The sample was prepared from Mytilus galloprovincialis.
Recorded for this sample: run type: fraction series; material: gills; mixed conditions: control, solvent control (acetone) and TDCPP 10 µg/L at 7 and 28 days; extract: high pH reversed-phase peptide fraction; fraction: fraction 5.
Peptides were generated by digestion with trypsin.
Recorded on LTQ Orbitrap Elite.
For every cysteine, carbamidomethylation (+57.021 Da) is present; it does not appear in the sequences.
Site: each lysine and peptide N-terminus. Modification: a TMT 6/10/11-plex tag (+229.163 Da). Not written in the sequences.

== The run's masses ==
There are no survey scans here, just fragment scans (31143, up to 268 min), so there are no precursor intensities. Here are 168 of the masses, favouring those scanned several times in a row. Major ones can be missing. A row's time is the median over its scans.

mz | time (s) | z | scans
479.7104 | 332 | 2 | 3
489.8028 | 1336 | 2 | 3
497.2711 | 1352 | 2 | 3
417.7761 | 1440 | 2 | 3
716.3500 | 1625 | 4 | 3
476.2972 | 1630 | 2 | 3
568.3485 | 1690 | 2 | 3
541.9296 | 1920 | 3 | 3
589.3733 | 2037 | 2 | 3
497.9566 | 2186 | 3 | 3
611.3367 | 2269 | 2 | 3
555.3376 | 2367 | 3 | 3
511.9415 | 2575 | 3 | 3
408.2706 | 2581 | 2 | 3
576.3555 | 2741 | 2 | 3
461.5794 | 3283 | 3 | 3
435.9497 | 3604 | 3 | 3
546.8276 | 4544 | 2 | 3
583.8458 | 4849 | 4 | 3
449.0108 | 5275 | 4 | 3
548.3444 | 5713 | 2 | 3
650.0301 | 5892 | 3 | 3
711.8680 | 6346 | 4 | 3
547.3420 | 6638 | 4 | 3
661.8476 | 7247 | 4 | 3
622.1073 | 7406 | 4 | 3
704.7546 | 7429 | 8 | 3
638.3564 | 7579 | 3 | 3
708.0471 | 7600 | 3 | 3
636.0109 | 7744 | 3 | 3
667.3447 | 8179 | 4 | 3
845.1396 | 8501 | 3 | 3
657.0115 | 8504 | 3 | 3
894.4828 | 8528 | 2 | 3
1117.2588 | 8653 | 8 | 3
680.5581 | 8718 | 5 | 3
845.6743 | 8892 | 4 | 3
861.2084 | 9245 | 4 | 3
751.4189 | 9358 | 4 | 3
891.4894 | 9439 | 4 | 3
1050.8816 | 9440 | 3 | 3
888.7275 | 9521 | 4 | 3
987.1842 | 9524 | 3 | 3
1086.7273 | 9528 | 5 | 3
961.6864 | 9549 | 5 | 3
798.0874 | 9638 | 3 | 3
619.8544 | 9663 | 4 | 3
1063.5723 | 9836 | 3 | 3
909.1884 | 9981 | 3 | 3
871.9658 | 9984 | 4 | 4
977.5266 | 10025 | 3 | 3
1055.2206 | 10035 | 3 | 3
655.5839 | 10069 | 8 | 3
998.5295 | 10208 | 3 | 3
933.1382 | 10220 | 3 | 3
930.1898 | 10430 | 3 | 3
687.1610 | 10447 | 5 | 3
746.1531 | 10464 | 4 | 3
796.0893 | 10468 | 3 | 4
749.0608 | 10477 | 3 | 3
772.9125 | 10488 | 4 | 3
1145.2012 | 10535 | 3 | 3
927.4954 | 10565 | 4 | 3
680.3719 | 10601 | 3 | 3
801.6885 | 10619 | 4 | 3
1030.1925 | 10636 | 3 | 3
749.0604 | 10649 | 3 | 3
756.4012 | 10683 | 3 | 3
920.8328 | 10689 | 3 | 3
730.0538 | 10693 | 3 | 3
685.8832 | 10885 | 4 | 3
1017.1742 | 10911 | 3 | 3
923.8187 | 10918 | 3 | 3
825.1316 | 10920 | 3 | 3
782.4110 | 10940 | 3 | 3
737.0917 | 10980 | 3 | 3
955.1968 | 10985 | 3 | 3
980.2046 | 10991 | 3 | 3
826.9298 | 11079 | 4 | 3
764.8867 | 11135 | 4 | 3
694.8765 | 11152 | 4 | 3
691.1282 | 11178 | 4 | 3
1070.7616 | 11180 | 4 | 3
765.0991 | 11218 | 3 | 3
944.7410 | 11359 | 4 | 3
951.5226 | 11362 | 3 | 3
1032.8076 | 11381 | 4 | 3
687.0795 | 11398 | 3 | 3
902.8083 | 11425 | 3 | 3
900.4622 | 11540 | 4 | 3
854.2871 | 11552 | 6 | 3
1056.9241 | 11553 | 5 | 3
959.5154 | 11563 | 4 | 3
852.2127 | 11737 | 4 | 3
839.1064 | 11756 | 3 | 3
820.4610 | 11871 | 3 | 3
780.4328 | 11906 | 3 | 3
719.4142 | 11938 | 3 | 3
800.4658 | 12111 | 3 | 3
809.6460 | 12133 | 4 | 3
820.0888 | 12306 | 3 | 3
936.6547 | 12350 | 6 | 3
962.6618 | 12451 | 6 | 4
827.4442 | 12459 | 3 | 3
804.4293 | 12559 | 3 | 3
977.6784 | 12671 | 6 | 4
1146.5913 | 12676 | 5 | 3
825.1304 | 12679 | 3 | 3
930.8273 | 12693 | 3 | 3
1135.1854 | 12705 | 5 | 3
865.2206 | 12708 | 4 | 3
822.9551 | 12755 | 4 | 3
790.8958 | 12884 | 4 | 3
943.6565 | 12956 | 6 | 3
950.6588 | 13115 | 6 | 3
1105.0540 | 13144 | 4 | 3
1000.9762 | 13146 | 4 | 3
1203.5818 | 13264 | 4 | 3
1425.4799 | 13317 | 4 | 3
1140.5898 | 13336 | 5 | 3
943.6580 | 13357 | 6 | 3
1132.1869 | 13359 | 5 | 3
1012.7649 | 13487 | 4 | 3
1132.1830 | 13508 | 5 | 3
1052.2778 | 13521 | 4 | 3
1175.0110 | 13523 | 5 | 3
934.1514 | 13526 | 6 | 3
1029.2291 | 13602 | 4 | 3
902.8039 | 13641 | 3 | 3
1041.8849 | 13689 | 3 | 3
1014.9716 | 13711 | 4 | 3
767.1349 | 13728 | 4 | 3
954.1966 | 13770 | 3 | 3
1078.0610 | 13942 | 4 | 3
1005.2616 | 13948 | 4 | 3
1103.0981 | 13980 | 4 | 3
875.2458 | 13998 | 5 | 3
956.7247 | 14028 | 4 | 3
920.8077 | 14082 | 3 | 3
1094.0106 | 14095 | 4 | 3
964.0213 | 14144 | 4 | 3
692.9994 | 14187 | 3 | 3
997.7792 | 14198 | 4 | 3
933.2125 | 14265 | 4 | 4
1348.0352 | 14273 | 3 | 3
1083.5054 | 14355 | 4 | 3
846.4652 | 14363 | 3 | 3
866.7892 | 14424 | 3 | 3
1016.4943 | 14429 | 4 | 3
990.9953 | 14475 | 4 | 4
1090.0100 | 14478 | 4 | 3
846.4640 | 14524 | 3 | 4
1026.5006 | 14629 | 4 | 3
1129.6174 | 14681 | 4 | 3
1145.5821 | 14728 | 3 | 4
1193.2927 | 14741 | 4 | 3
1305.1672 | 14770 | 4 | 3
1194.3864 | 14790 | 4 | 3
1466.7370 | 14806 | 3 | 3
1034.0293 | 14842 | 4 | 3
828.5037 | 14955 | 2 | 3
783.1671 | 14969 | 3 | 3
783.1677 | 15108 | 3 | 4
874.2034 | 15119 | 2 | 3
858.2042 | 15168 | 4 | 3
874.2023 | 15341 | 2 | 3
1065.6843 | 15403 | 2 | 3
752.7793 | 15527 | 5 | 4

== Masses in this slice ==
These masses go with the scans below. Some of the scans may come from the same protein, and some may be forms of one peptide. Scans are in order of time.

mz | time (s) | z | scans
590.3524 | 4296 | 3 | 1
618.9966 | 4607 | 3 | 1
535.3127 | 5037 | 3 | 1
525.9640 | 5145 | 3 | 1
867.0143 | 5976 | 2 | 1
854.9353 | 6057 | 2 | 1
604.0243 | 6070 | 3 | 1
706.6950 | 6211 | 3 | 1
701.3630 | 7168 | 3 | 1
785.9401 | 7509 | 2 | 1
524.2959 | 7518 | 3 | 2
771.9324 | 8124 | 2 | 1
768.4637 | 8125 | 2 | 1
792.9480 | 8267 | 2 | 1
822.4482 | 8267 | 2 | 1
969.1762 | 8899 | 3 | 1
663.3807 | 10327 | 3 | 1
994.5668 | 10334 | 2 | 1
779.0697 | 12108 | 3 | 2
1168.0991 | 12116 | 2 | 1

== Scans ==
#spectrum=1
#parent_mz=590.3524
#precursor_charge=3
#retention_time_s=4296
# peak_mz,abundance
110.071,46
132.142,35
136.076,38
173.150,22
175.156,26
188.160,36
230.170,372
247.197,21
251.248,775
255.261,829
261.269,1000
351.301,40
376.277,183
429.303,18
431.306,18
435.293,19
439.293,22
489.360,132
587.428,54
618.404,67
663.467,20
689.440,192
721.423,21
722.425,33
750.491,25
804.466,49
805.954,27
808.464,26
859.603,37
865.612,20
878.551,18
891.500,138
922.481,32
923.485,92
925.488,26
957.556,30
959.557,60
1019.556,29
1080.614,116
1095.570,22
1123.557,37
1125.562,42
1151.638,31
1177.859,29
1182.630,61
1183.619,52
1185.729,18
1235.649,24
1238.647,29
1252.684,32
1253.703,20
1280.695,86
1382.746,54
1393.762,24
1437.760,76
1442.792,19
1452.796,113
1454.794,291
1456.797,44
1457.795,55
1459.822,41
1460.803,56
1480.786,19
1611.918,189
Assignments: 376.277 y1, 489.360 y2, 618.404 y3, 689.440 y4, 804.466 y5, 891.500 y6, 1019.556 y7, 1182.630 y8, 587.428 b1, 750.491 b2, 878.551 b3, 1080.614 b5, 1151.638 b6, 1280.695 b7, 1393.762 b8, 136.076 Imm-Y, 230.170 whole tag
Rank 1: KYQSDAELK
P(correct): 99%
Protein: IF rod domain-containing protein (MGAL_10B045472, A0A8B6FYZ0)

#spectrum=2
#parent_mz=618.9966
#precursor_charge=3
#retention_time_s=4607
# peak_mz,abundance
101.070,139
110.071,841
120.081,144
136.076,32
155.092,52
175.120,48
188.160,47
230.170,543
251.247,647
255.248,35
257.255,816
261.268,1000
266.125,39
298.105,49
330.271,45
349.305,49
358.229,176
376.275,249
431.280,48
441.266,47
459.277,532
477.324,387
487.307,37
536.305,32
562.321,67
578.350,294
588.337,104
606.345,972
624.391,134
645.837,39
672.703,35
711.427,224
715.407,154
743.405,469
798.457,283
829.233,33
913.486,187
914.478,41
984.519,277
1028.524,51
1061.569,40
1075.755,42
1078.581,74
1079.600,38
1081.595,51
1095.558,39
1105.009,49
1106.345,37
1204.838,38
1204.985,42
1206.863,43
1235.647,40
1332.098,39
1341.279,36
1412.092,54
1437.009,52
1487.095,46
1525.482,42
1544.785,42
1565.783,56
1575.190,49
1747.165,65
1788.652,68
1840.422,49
Assignments: 376.275 y1, 477.324 y2, 624.391 y3, 711.427 y4, 798.457 y5, 913.486 y6, 984.519 y7, 358.229 b1, 459.277 b2, 606.345 b3, 743.405 b4, 1095.558 y8-NH3, 441.266 b2-H2O, 588.337 b3-H2O, 431.280 a2, 578.350 a3, 715.407 a4, 266.125 int(HQ), 101.070 Imm-Q, 110.071 Imm-H, 120.081 Imm-F, 230.170 whole tag
Rank 1: QTFHQADSSFTK
P(correct): 99%
Protein: IF rod domain-containing protein (MGAL_10B045472, A0A8B6FYZ0)

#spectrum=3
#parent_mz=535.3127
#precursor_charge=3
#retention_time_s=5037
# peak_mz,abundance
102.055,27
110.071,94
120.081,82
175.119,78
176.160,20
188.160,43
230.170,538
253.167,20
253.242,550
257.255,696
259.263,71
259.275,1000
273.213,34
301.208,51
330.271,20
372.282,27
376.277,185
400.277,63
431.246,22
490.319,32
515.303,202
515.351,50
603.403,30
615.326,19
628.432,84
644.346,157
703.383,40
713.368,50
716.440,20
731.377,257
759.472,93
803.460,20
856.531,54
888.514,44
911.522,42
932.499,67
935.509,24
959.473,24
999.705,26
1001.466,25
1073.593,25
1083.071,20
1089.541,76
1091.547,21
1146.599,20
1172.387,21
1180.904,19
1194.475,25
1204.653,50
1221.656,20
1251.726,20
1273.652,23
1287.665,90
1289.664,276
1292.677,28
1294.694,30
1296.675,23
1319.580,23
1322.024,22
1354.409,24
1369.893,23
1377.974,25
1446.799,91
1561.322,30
Assignments: 376.277 y1, 1204.653 y8, 301.208 b1, 400.277 b2, 515.303 b3, 644.346 b4, 731.377 b5, 959.473 b7, 515.351 y2-NH3, 628.432 y3-NH3, 759.472 y4-NH3, 856.531 y5-NH3, 713.368 b5-H2O, 273.213 a1, 372.282 a2, 703.383 a5, 102.055 Imm-E, 230.170 whole tag
Rank 1: AVDESPMLRK
P(correct): 99%
Protein: IF rod domain-containing protein (MGAL_10B045472, A0A8B6FYZ0)

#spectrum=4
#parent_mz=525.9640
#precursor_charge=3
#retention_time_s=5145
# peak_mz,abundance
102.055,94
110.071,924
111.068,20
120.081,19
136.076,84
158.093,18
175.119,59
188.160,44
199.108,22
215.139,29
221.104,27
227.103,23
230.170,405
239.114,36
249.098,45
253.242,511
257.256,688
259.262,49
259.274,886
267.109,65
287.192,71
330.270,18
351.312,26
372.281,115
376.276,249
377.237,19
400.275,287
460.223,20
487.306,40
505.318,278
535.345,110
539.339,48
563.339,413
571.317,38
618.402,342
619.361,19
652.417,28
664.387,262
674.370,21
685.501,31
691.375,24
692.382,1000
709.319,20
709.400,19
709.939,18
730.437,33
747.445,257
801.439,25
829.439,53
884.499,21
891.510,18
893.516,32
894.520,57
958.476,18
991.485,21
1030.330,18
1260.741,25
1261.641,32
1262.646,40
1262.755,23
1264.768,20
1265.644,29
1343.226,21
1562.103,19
Assignments: 376.276 y1, 505.318 y2, 618.402 y3, 747.445 y4, 884.499 y5, 287.192 b1, 400.275 b2, 563.339 b3, 692.382 b4, 829.439 b5, 958.476 b6, 487.306 y2-H2O, 674.370 b4-H2O, 372.281 a2, 535.345 a3, 664.387 a4, 239.114 int(EH-CO), 249.098 int(EH-H2O), 267.109 int(EH), 102.055 Imm-E, 110.071 Imm-H, 136.076 Imm-Y, 230.170 whole tag
Rank 1: GLYEHELEK
P(correct): 99%
Protein: IF rod domain-containing protein (MGAL_10B045472, A0A8B6FYZ0)

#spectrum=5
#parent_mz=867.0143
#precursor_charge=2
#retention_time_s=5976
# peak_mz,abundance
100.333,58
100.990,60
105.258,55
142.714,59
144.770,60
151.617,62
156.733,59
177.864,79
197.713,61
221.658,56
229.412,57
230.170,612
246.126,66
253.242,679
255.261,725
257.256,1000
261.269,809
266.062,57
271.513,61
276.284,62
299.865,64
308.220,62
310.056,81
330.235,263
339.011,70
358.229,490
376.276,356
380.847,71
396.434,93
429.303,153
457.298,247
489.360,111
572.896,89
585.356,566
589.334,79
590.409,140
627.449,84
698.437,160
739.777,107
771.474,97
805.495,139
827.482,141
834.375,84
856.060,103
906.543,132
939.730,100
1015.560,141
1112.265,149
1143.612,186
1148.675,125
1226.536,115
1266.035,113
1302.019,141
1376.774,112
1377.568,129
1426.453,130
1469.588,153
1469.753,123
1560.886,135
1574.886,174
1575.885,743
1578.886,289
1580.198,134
Assignments: 376.276 y1, 489.360 y2, 590.409 y3, 805.495 y5, 906.543 y6, 1148.675 y8, 358.229 b1, 457.298 b2, 585.356 b3, 698.437 b4, 827.482 b5, 1015.560 b7, 1143.612 b8, 330.235 a1, 429.303 a2, 230.170 whole tag
Rank 1: QVQLETSQTIK
P(correct): 99%
Protein: Vesicle-associated membrane protein-associated protein A (MGAL_10B083913, A0A8B6H3D0)

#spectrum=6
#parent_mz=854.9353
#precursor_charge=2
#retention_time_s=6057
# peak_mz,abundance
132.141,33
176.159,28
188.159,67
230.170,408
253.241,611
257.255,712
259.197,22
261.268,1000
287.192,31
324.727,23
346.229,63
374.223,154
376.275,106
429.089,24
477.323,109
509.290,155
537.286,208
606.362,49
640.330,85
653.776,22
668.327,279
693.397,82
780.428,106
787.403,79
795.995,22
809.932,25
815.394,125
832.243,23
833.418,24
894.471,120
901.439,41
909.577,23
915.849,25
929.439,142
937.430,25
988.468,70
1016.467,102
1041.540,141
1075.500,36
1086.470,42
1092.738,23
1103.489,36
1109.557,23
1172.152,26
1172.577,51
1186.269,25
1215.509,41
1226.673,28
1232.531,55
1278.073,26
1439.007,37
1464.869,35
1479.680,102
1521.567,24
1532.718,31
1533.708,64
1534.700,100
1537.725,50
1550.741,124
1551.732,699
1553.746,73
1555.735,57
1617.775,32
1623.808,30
Assignments: 376.275 y1, 477.323 y2, 606.362 y3, 693.397 y4, 780.428 y5, 894.471 y6, 1041.540 y7, 1172.577 y8, 287.192 b1, 374.223 b2, 537.286 b3, 668.327 b4, 815.394 b5, 929.439 b6, 1016.467 b7, 1086.470 b8-NH3, 1215.509 b9-NH3, 259.197 a1, 346.229 a2, 509.290 a3, 640.330 a4, 787.403 a5, 901.439 a6, 988.468 a7, 230.170 whole tag
Rank 1: GSYMFNSSETK
P(correct): 99%
Protein: IF rod domain-containing protein (MGAL_10B045472, A0A8B6FYZ0)

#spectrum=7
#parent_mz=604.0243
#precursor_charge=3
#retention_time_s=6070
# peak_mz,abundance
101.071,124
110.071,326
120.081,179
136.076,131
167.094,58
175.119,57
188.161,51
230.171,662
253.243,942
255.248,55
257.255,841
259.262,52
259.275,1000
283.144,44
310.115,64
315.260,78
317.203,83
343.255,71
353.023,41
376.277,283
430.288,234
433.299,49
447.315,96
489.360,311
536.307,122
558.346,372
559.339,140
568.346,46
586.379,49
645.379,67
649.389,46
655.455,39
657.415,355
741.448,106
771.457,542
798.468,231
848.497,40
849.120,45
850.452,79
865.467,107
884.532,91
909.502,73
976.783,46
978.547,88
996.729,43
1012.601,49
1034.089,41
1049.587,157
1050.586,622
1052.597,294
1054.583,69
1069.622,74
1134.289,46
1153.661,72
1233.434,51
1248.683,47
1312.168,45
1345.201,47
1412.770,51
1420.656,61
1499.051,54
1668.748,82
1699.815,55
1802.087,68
Assignments: 376.277 y1, 489.360 y2, 741.448 y4, 798.468 y5, 1153.661 y8, 317.203 b1, 430.288 b2, 558.346 b3, 657.415 b4, 771.457 b5, 1012.601 b7, 1069.622 b8, 586.379 y3-H2O, 909.502 y6-NH3, 1052.597 b8-NH3, 310.115 int(GHD), 101.071 Imm-Q, 110.071 Imm-H, 230.171 whole tag
Rank 1: SIQVNLQGHDIK
P(correct): 99%
Protein: carbonic anhydrase (MGAL_10B080306, A0A8B6EZE4)

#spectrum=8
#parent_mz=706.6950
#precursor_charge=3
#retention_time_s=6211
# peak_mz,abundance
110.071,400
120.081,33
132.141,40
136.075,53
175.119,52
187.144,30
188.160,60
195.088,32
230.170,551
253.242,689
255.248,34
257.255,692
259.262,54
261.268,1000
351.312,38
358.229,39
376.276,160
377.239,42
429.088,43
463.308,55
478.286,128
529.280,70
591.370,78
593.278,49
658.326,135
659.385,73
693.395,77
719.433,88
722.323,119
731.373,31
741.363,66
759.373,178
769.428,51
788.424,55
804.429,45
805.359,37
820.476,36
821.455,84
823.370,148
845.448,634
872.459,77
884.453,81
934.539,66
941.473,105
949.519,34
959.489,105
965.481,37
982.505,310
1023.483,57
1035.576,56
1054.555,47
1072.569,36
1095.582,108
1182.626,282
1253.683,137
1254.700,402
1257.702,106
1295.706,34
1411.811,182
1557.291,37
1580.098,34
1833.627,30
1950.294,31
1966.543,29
Assignments: 175.119 y1, 659.385 y6, 788.424 y7, 845.448 y8, 982.505 y9, 1095.582 y10, 1182.626 y11, 1295.706 y12, 593.278 b3, 722.323 b4, 823.370 b5, 1023.483 b7, 965.481 y9-NH3, 529.280 b3-CH4SO, 658.326 b4-CH4SO, 759.373 b5-CH4SO, 805.359 b5-H2O, 872.459 b6-CH4SO, 959.489 b7-CH4SO, 1072.569 b8-CH4SO, 110.071 Imm-H, 230.170 whole tag
Rank 1: M[+15.9949]TDETISLHGENSLIGR
P(correct): 99%
Protein: Superoxide dismutase, Cu-Zn family (MGAL_10B006249, A0A8B6H5V4)

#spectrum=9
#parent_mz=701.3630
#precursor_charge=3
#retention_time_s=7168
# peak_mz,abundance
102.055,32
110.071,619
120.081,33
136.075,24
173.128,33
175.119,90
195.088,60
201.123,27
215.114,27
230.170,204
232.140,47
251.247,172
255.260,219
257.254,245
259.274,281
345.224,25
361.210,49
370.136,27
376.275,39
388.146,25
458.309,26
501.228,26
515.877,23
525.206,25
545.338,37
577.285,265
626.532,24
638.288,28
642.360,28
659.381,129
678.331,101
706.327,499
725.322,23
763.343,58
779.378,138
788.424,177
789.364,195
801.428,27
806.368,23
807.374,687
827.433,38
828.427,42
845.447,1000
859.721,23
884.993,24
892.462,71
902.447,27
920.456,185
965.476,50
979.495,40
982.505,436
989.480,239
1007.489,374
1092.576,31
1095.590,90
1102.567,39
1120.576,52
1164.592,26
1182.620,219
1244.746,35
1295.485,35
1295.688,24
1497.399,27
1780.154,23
Against scan 8, this peptide measures about 16.00 Da lighter. Shared peaks include scan 8's y1, y6, y7, y8, y9, y10 and y11. Moved by the same mass: scan 8's b3 to 577.285, b4 to 706.327, b5 to 807.374, b7 to 1007.489.
Assignments: 175.119 y1, 232.140 y2, 345.224 y3, 458.309 y4, 545.338 y5, 659.381 y6, 788.424 y7, 845.447 y8, 982.505 y9, 1095.590 y10, 1182.620 y11, 361.210 b1, 577.285 b3, 706.327 b4, 807.374 b5, 920.456 b6, 1007.489 b7, 1120.576 b8, 779.378 b12^2+, 215.114 y2-NH3, 642.360 y6-NH3, 827.433 y8-H2O, 828.427 y8-NH3, 965.476 y9-NH3, 789.364 b5-H2O, 902.447 b6-H2O, 989.480 b7-H2O, 1102.567 b8-H2O, 678.331 a4, 892.462 a6, 979.495 a7, 1092.576 a8, 173.128 int(IS-CO), 195.088 int(HG), 201.123 int(IS), 388.146 int(GENS), 102.055 Imm-E, 110.071 Imm-H, 230.170 whole tag
Rank 1: MTDETISLHGENSLIGR
P(correct): 99%
Protein: Superoxide dismutase, Cu-Zn family (MGAL_10B006249, A0A8B6H5V4)

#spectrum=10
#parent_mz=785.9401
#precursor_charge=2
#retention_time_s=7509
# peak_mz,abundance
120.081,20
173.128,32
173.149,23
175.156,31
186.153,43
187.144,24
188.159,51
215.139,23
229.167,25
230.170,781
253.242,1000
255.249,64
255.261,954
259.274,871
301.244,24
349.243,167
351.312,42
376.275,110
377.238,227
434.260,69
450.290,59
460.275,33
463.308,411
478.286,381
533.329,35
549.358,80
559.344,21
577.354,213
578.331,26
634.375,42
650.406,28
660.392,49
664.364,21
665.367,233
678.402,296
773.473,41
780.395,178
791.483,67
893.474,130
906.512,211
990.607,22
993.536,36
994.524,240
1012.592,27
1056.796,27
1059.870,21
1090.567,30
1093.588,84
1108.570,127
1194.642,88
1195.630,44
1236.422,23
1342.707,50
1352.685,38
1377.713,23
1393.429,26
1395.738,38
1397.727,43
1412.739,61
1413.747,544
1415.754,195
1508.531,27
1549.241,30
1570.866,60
Assignments: 376.275 y1, 463.308 y2, 578.331 y3, 665.367 y4, 780.395 y5, 893.474 y6, 994.524 y7, 1093.588 y8, 1194.642 y9, 377.238 b1, 478.286 b2, 577.354 b3, 678.402 b4, 791.483 b5, 906.512 b6, 993.536 b7, 1108.570 b8, 460.275 b2-H2O, 559.344 b3-H2O, 660.392 b4-H2O, 773.473 b5-H2O, 1090.567 b8-H2O, 349.243 a1, 450.290 a2, 549.358 a3, 650.406 a4, 1570.866 parent, 120.081 Imm-F, 230.170 whole tag
Rank 1: FTVTIDSDSK
P(correct): 99%
Protein: Uncharacterized protein (MGAL_10B012457, A0A8B6BGR1)

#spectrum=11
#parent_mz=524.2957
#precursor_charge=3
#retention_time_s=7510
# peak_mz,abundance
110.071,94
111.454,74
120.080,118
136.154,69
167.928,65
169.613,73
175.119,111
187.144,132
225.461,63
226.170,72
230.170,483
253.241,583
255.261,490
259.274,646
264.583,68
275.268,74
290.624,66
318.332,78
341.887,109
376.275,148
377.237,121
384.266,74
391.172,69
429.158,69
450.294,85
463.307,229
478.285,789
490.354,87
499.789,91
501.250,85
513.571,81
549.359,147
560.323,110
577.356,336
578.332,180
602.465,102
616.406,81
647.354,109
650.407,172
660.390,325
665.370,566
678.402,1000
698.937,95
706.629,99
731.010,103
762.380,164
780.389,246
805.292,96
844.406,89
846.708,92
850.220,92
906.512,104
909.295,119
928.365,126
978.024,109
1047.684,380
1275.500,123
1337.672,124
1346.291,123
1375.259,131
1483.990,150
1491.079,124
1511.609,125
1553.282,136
Same neutral mass as scan 10, at another charge and at about the same time. The peaks in common include scan 10's b3, b4, b6, y1, y2, y3, y4 and y5.
Assignments: 376.275 y1, 463.307 y2, 578.332 y3, 665.370 y4, 780.389 y5, 377.237 b1, 478.285 b2, 577.356 b3, 678.402 b4, 906.512 b6, 560.323 y3-H2O, 647.354 y4-H2O, 762.380 y5-H2O, 660.390 b4-H2O, 450.294 a2, 549.359 a3, 650.407 a4, 120.080 Imm-F, 230.170 whole tag
Rank 1: FTVTIDSDSK
P(correct): 99%
Protein: Uncharacterized protein (MGAL_10B012457, A0A8B6BGR1)

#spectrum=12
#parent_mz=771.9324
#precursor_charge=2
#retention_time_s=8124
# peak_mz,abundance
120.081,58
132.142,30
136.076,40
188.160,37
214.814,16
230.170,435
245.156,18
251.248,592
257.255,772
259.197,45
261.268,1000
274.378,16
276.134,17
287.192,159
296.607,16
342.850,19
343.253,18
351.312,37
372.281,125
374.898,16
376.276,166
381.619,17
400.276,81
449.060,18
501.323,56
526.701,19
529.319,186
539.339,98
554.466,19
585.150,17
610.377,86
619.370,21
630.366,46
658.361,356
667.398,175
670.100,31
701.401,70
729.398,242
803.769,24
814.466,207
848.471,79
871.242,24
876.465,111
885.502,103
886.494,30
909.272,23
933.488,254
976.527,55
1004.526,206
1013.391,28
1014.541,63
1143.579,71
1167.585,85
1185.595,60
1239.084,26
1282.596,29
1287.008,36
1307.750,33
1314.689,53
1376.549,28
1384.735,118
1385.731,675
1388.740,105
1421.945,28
Assignments: 376.276 y1, 539.339 y2, 610.377 y3, 667.398 y4, 814.466 y5, 885.502 y6, 1014.541 y7, 1143.579 y8, 287.192 b1, 400.276 b2, 529.319 b3, 658.361 b4, 729.398 b5, 876.465 b6, 933.488 b7, 1004.526 b8, 1167.585 b9, 259.197 a1, 372.281 a2, 501.323 a3, 630.366 a4, 701.401 a5, 848.471 a6, 976.527 a8, 276.134 int(AFG), 120.081 Imm-F, 136.076 Imm-Y, 230.170 whole tag
Rank 1: GIEEAFGAYK
P(correct): 99%
Protein: IF rod domain-containing protein (MGAL_10B045472, A0A8B6FYZ0)

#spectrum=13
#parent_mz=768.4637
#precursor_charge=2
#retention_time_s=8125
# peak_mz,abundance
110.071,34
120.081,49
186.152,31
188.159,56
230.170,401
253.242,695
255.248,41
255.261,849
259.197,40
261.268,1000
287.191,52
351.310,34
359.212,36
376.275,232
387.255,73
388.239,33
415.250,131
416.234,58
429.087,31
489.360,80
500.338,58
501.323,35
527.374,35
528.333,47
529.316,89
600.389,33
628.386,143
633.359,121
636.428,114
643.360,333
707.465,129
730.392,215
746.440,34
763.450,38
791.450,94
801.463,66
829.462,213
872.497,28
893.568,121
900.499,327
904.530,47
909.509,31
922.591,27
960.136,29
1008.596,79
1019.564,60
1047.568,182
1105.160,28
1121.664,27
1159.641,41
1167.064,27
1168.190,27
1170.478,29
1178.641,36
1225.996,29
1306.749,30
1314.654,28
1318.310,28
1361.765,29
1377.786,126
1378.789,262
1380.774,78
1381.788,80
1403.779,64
Assignments: 376.275 y1, 489.360 y2, 636.428 y3, 707.465 y4, 893.568 y6, 1008.596 y7, 287.191 b1, 415.250 b2, 528.333 b3, 643.360 b4, 730.392 b5, 829.462 b6, 900.499 b7, 1047.568 b8, 259.197 a1, 387.255 a2, 500.338 a3, 801.463 a6, 120.081 Imm-F, 230.170 whole tag
Rank 1: GQIDSVAFIK
P(correct): 99%
Protein: IF rod domain-containing protein (MGAL_10B045472, A0A8B6FYZ0)

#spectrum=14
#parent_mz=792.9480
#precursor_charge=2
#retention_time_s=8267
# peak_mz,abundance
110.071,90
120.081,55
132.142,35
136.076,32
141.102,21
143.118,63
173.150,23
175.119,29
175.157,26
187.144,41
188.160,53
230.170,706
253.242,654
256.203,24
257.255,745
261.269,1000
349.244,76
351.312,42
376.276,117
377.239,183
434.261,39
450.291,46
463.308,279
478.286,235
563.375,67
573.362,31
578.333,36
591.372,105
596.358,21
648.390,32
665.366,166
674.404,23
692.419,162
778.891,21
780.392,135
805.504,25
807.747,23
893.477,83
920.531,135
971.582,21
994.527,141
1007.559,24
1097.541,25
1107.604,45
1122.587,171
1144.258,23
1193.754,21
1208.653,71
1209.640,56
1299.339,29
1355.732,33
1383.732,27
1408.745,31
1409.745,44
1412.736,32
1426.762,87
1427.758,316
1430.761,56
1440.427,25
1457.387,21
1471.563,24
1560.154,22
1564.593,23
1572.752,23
Assignments: no ion series assigned
Rank 1: no confident match

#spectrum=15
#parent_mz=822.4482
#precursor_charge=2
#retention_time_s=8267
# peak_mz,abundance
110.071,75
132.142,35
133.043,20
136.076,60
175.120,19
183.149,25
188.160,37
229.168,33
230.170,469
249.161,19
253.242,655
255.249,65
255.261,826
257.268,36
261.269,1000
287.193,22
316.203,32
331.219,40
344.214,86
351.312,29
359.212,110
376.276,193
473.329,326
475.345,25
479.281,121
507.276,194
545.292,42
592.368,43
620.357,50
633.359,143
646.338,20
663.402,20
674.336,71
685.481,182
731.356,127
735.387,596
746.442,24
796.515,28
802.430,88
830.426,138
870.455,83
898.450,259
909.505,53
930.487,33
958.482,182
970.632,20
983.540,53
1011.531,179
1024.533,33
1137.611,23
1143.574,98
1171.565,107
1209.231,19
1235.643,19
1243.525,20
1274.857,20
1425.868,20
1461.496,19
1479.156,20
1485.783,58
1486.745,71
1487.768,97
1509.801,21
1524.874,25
Assignments: 376.276 y1, 473.329 y2, 633.359 y3, 746.442 y4, 909.505 y5, 1024.533 y6, 1137.611 y7, 287.193 b1, 344.214 b2, 507.276 b3, 620.357 b4, 735.387 b5, 898.450 b6, 1011.531 b7, 1171.565 b8, 479.281 a3, 592.368 a4, 870.455 a6, 983.540 a7, 1143.574 a8, 133.043 Imm-C(cam), 136.076 Imm-Y, 230.170 whole tag
Rank 1: GGYIDYLCPK
P(correct): 99%
Protein: Uncharacterized protein (MGAL_10B005902, A0A8B6GYD3)

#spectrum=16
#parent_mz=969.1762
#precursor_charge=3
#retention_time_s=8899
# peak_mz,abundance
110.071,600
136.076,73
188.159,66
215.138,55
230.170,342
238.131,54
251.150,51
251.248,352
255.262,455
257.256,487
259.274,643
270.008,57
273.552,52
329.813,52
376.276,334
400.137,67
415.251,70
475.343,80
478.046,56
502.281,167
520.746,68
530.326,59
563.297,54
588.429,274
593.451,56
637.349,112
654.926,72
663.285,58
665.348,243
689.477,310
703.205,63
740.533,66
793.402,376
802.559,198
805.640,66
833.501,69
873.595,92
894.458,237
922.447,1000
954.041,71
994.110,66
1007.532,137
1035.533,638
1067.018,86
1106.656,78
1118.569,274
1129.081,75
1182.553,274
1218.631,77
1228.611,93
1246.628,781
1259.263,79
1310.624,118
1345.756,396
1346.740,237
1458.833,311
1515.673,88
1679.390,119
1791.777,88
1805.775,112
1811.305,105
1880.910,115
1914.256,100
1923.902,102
Assignments: 376.276 y1, 475.343 y2, 588.429 y3, 689.477 y4, 802.559 y5, 873.595 y6, 1345.756 y11, 1458.833 y12, 415.251 b2, 502.281 b3, 665.348 b4, 793.402 b5, 922.447 b6, 1035.533 b7, 1182.553 b8, 1310.624 b9, 1118.569 b8-CH4SO, 1246.628 b9-CH4SO, 637.349 a4, 894.458 a6, 1007.532 a7, 215.138 int(LT), 251.150 int(HL), 110.071 Imm-H, 136.076 Imm-Y, 230.170 whole tag
Rank 1: GQSYQELM[+15.9949]QHLGDGNEALTLVK
P(correct): 99%
Protein: Advillin (MGAL_10B091153, A0A8B6C281)

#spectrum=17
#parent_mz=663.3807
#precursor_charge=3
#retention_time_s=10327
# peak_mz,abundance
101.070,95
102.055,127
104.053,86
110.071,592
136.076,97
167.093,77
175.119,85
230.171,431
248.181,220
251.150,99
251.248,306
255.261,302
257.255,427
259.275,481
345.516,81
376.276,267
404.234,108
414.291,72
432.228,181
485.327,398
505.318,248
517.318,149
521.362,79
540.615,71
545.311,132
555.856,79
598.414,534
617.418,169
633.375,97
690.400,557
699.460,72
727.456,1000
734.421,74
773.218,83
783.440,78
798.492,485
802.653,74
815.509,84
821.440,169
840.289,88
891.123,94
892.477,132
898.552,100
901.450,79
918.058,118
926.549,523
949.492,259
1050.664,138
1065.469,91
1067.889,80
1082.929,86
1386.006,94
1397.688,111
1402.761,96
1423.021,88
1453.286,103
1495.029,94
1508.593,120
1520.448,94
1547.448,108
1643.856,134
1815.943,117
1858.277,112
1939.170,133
Assignments: 376.276 y1, 505.318 y2, 633.375 y3, 690.400 y4, 821.440 y5, 892.477 y6, 949.492 y7, 414.291 b2, 485.327 b3, 598.414 b4, 727.456 b5, 798.492 b6, 926.549 b7, 699.460 a5, 898.552 a7, 101.070 Imm-Q, 102.055 Imm-E, 104.053 Imm-M, 230.171 whole tag
Rank 1: IAALEAQIGAMGQEK
P(correct): 99%
Protein: IF rod domain-containing protein (MGAL_10B045472, A0A8B6FYZ0)

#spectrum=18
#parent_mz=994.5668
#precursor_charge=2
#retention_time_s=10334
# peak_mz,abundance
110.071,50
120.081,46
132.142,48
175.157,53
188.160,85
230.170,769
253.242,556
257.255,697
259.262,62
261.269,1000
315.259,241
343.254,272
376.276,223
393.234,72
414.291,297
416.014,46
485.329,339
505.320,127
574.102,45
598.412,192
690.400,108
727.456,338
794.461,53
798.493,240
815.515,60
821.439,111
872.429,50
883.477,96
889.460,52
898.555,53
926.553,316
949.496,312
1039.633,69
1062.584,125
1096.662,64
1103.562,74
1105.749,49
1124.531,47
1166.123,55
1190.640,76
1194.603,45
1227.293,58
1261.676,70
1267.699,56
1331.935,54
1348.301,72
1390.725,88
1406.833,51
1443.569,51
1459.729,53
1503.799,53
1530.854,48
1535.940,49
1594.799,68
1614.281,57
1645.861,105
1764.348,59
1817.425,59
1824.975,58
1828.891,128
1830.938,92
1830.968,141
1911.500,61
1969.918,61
The same neutral mass as scan 17, in a different charge state and at about the same time. The peaks in common include that scan's b5, b6, b7, y1, y2, y4, y5 and y7.
Assignments: 376.276 y1, 505.320 y2, 690.400 y4, 821.439 y5, 949.496 y7, 1062.584 y8, 1190.640 y9, 1261.676 y10, 1390.725 y11, 1503.799 y12, 343.254 b1, 414.291 b2, 485.329 b3, 598.412 b4, 727.456 b5, 798.493 b6, 926.553 b7, 1039.633 b8, 1096.662 b9, 315.259 a1, 898.555 a7, 230.170 whole tag
Rank 1: IAALEAQIGAMGQEK
P(correct): 99%
Protein: IF rod domain-containing protein (MGAL_10B045472, A0A8B6FYZ0)

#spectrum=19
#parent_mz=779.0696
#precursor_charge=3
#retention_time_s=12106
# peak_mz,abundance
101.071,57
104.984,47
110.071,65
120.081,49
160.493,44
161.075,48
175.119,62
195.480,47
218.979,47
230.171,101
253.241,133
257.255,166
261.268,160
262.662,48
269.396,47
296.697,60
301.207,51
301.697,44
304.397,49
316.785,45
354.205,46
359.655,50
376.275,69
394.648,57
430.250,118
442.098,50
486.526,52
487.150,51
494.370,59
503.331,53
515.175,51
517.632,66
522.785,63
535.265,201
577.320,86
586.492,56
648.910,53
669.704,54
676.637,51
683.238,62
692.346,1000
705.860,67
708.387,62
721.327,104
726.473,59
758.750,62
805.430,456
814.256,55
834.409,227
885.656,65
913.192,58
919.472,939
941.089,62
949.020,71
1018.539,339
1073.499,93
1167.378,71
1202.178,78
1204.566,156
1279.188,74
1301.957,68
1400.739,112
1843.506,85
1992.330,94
Assignments: 175.119 y1, 535.265 y4, 721.327 y6, 834.409 y7, 1204.566 y10, 301.207 b1, 430.250 b2, 577.320 b3, 692.346 b4, 805.430 b5, 919.472 b6, 1018.539 b7, 1073.499 y9-NH3, 101.071 Imm-Q, 120.081 Imm-F, 230.171 whole tag
Rank 1: AEFDINVLNQQLADMTQR
P(correct): 99%
Protein: IF rod domain-containing protein (MGAL_10B045472, A0A8B6FYZ0)

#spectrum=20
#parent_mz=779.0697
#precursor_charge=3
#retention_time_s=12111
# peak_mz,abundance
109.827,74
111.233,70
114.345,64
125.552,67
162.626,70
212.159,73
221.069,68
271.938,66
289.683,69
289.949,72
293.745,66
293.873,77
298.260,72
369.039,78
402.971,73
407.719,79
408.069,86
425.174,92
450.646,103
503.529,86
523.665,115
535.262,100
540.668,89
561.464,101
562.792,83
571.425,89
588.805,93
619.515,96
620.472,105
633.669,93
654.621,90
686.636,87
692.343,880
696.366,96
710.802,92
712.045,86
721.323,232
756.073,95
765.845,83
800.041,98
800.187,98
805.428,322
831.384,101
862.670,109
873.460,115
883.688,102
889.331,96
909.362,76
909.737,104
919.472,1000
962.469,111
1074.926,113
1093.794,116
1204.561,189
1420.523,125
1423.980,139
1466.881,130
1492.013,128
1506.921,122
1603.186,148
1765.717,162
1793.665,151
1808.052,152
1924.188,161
Same precursor as scan 19 and at about the same time. The peaks in common include scan 19's b4, b5, b6, y4, y6 and y10.
Assignments: 535.262 y4, 721.323 y6, 962.469 y8, 1204.561 y10, 692.343 b4, 805.428 b5, 919.472 b6
Rank 1: AEFDINVLNQQLADMTQR
P(correct): 90%
Protein: IF rod domain-containing protein (MGAL_10B045472, A0A8B6FYZ0)

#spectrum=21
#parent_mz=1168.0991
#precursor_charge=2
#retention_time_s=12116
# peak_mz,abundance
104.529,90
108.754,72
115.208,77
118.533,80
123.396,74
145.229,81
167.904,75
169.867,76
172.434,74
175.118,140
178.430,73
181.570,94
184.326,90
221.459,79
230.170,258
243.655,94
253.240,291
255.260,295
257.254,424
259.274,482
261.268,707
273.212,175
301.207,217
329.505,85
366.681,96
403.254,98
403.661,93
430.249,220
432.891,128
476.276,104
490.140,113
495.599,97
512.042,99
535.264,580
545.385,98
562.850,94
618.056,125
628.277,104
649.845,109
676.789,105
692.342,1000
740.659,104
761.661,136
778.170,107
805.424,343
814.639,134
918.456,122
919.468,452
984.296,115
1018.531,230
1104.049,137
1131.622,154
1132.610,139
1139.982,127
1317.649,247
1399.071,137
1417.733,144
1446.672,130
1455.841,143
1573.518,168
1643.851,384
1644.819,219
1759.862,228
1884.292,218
The same neutral mass as scan 19, at another charge and at about the same time. Recurring here: scan 19's b1, b2, b4, b5, b6, b7, y1 and y4.
Assignments: 175.118 y1, 535.264 y4, 1317.649 y11, 1643.851 y14, 301.207 b1, 430.249 b2, 692.342 b4, 805.424 b5, 919.468 b6, 1018.531 b7, 1131.622 b8, 273.212 a1, 230.170 whole tag
Rank 1: AEFDINVLNQQLADMTQR
P(correct): 99%
Protein: IF rod domain-containing protein (MGAL_10B045472, A0A8B6FYZ0)

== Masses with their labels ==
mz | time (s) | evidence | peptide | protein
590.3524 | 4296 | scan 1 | KYQSDAELK | IF rod domain-containing protein (A0A8B6FYZ0)
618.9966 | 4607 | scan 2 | QTFHQADSSFTK | IF rod domain-containing protein (A0A8B6FYZ0)
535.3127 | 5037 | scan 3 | AVDESPMLRK | IF rod domain-containing protein (A0A8B6FYZ0)
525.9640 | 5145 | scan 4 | GLYEHELEK | IF rod domain-containing protein (A0A8B6FYZ0)
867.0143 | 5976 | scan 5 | QVQLETSQTIK | Vesicle-associated membrane protein-associated protein A (A0A8B6H3D0)
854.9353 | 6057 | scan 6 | GSYMFNSSETK | IF rod domain-containing protein (A0A8B6FYZ0)
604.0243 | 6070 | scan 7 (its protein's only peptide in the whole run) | SIQVNLQGHDIK | carbonic anhydrase (A0A8B6EZE4) (rests on one peptide)
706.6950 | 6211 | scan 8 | M[+15.9949]TDETISLHGENSLIGR | Superoxide dismutase, Cu-Zn family (A0A8B6H5V4)
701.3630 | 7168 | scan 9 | MTDETISLHGENSLIGR | Superoxide dismutase, Cu-Zn family (A0A8B6H5V4)
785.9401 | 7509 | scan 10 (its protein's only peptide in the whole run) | FTVTIDSDSK | Uncharacterized protein (A0A8B6BGR1) (rests on one peptide)
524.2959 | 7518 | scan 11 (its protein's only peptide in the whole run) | FTVTIDSDSK | Uncharacterized protein (A0A8B6BGR1) (rests on one peptide)
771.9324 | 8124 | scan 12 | GIEEAFGAYK | IF rod domain-containing protein (A0A8B6FYZ0)
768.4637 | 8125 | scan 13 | GQIDSVAFIK | IF rod domain-containing protein (A0A8B6FYZ0)
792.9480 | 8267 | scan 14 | unknown | -
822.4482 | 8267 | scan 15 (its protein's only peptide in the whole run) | GGYIDYLCPK | Uncharacterized protein (A0A8B6GYD3) (rests on one peptide)
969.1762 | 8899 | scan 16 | GQSYQELM[+15.9949]QHLGDGNEALTLVK | Advillin (A0A8B6C281)
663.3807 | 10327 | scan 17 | IAALEAQIGAMGQEK | IF rod domain-containing protein (A0A8B6FYZ0)
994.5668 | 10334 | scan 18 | IAALEAQIGAMGQEK | IF rod domain-containing protein (A0A8B6FYZ0)
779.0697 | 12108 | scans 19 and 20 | AEFDINVLNQQLADMTQR | IF rod domain-containing protein (A0A8B6FYZ0)
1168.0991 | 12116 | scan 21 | AEFDINVLNQQLADMTQR | IF rod domain-containing protein (A0A8B6FYZ0)

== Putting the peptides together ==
- Scans 1, 2, 3, 4, 6, 12, 13, 17, 18, 19, 20 and 21: 9 peptides of IF rod domain-containing protein (MGAL_10B045472, A0A8B6FYZ0). These scans cover residues 28-38, 128-137, 151-159, 229-238, 263-272, 275-292, 334-342, 382-396 and 475-486 of its 519 residues.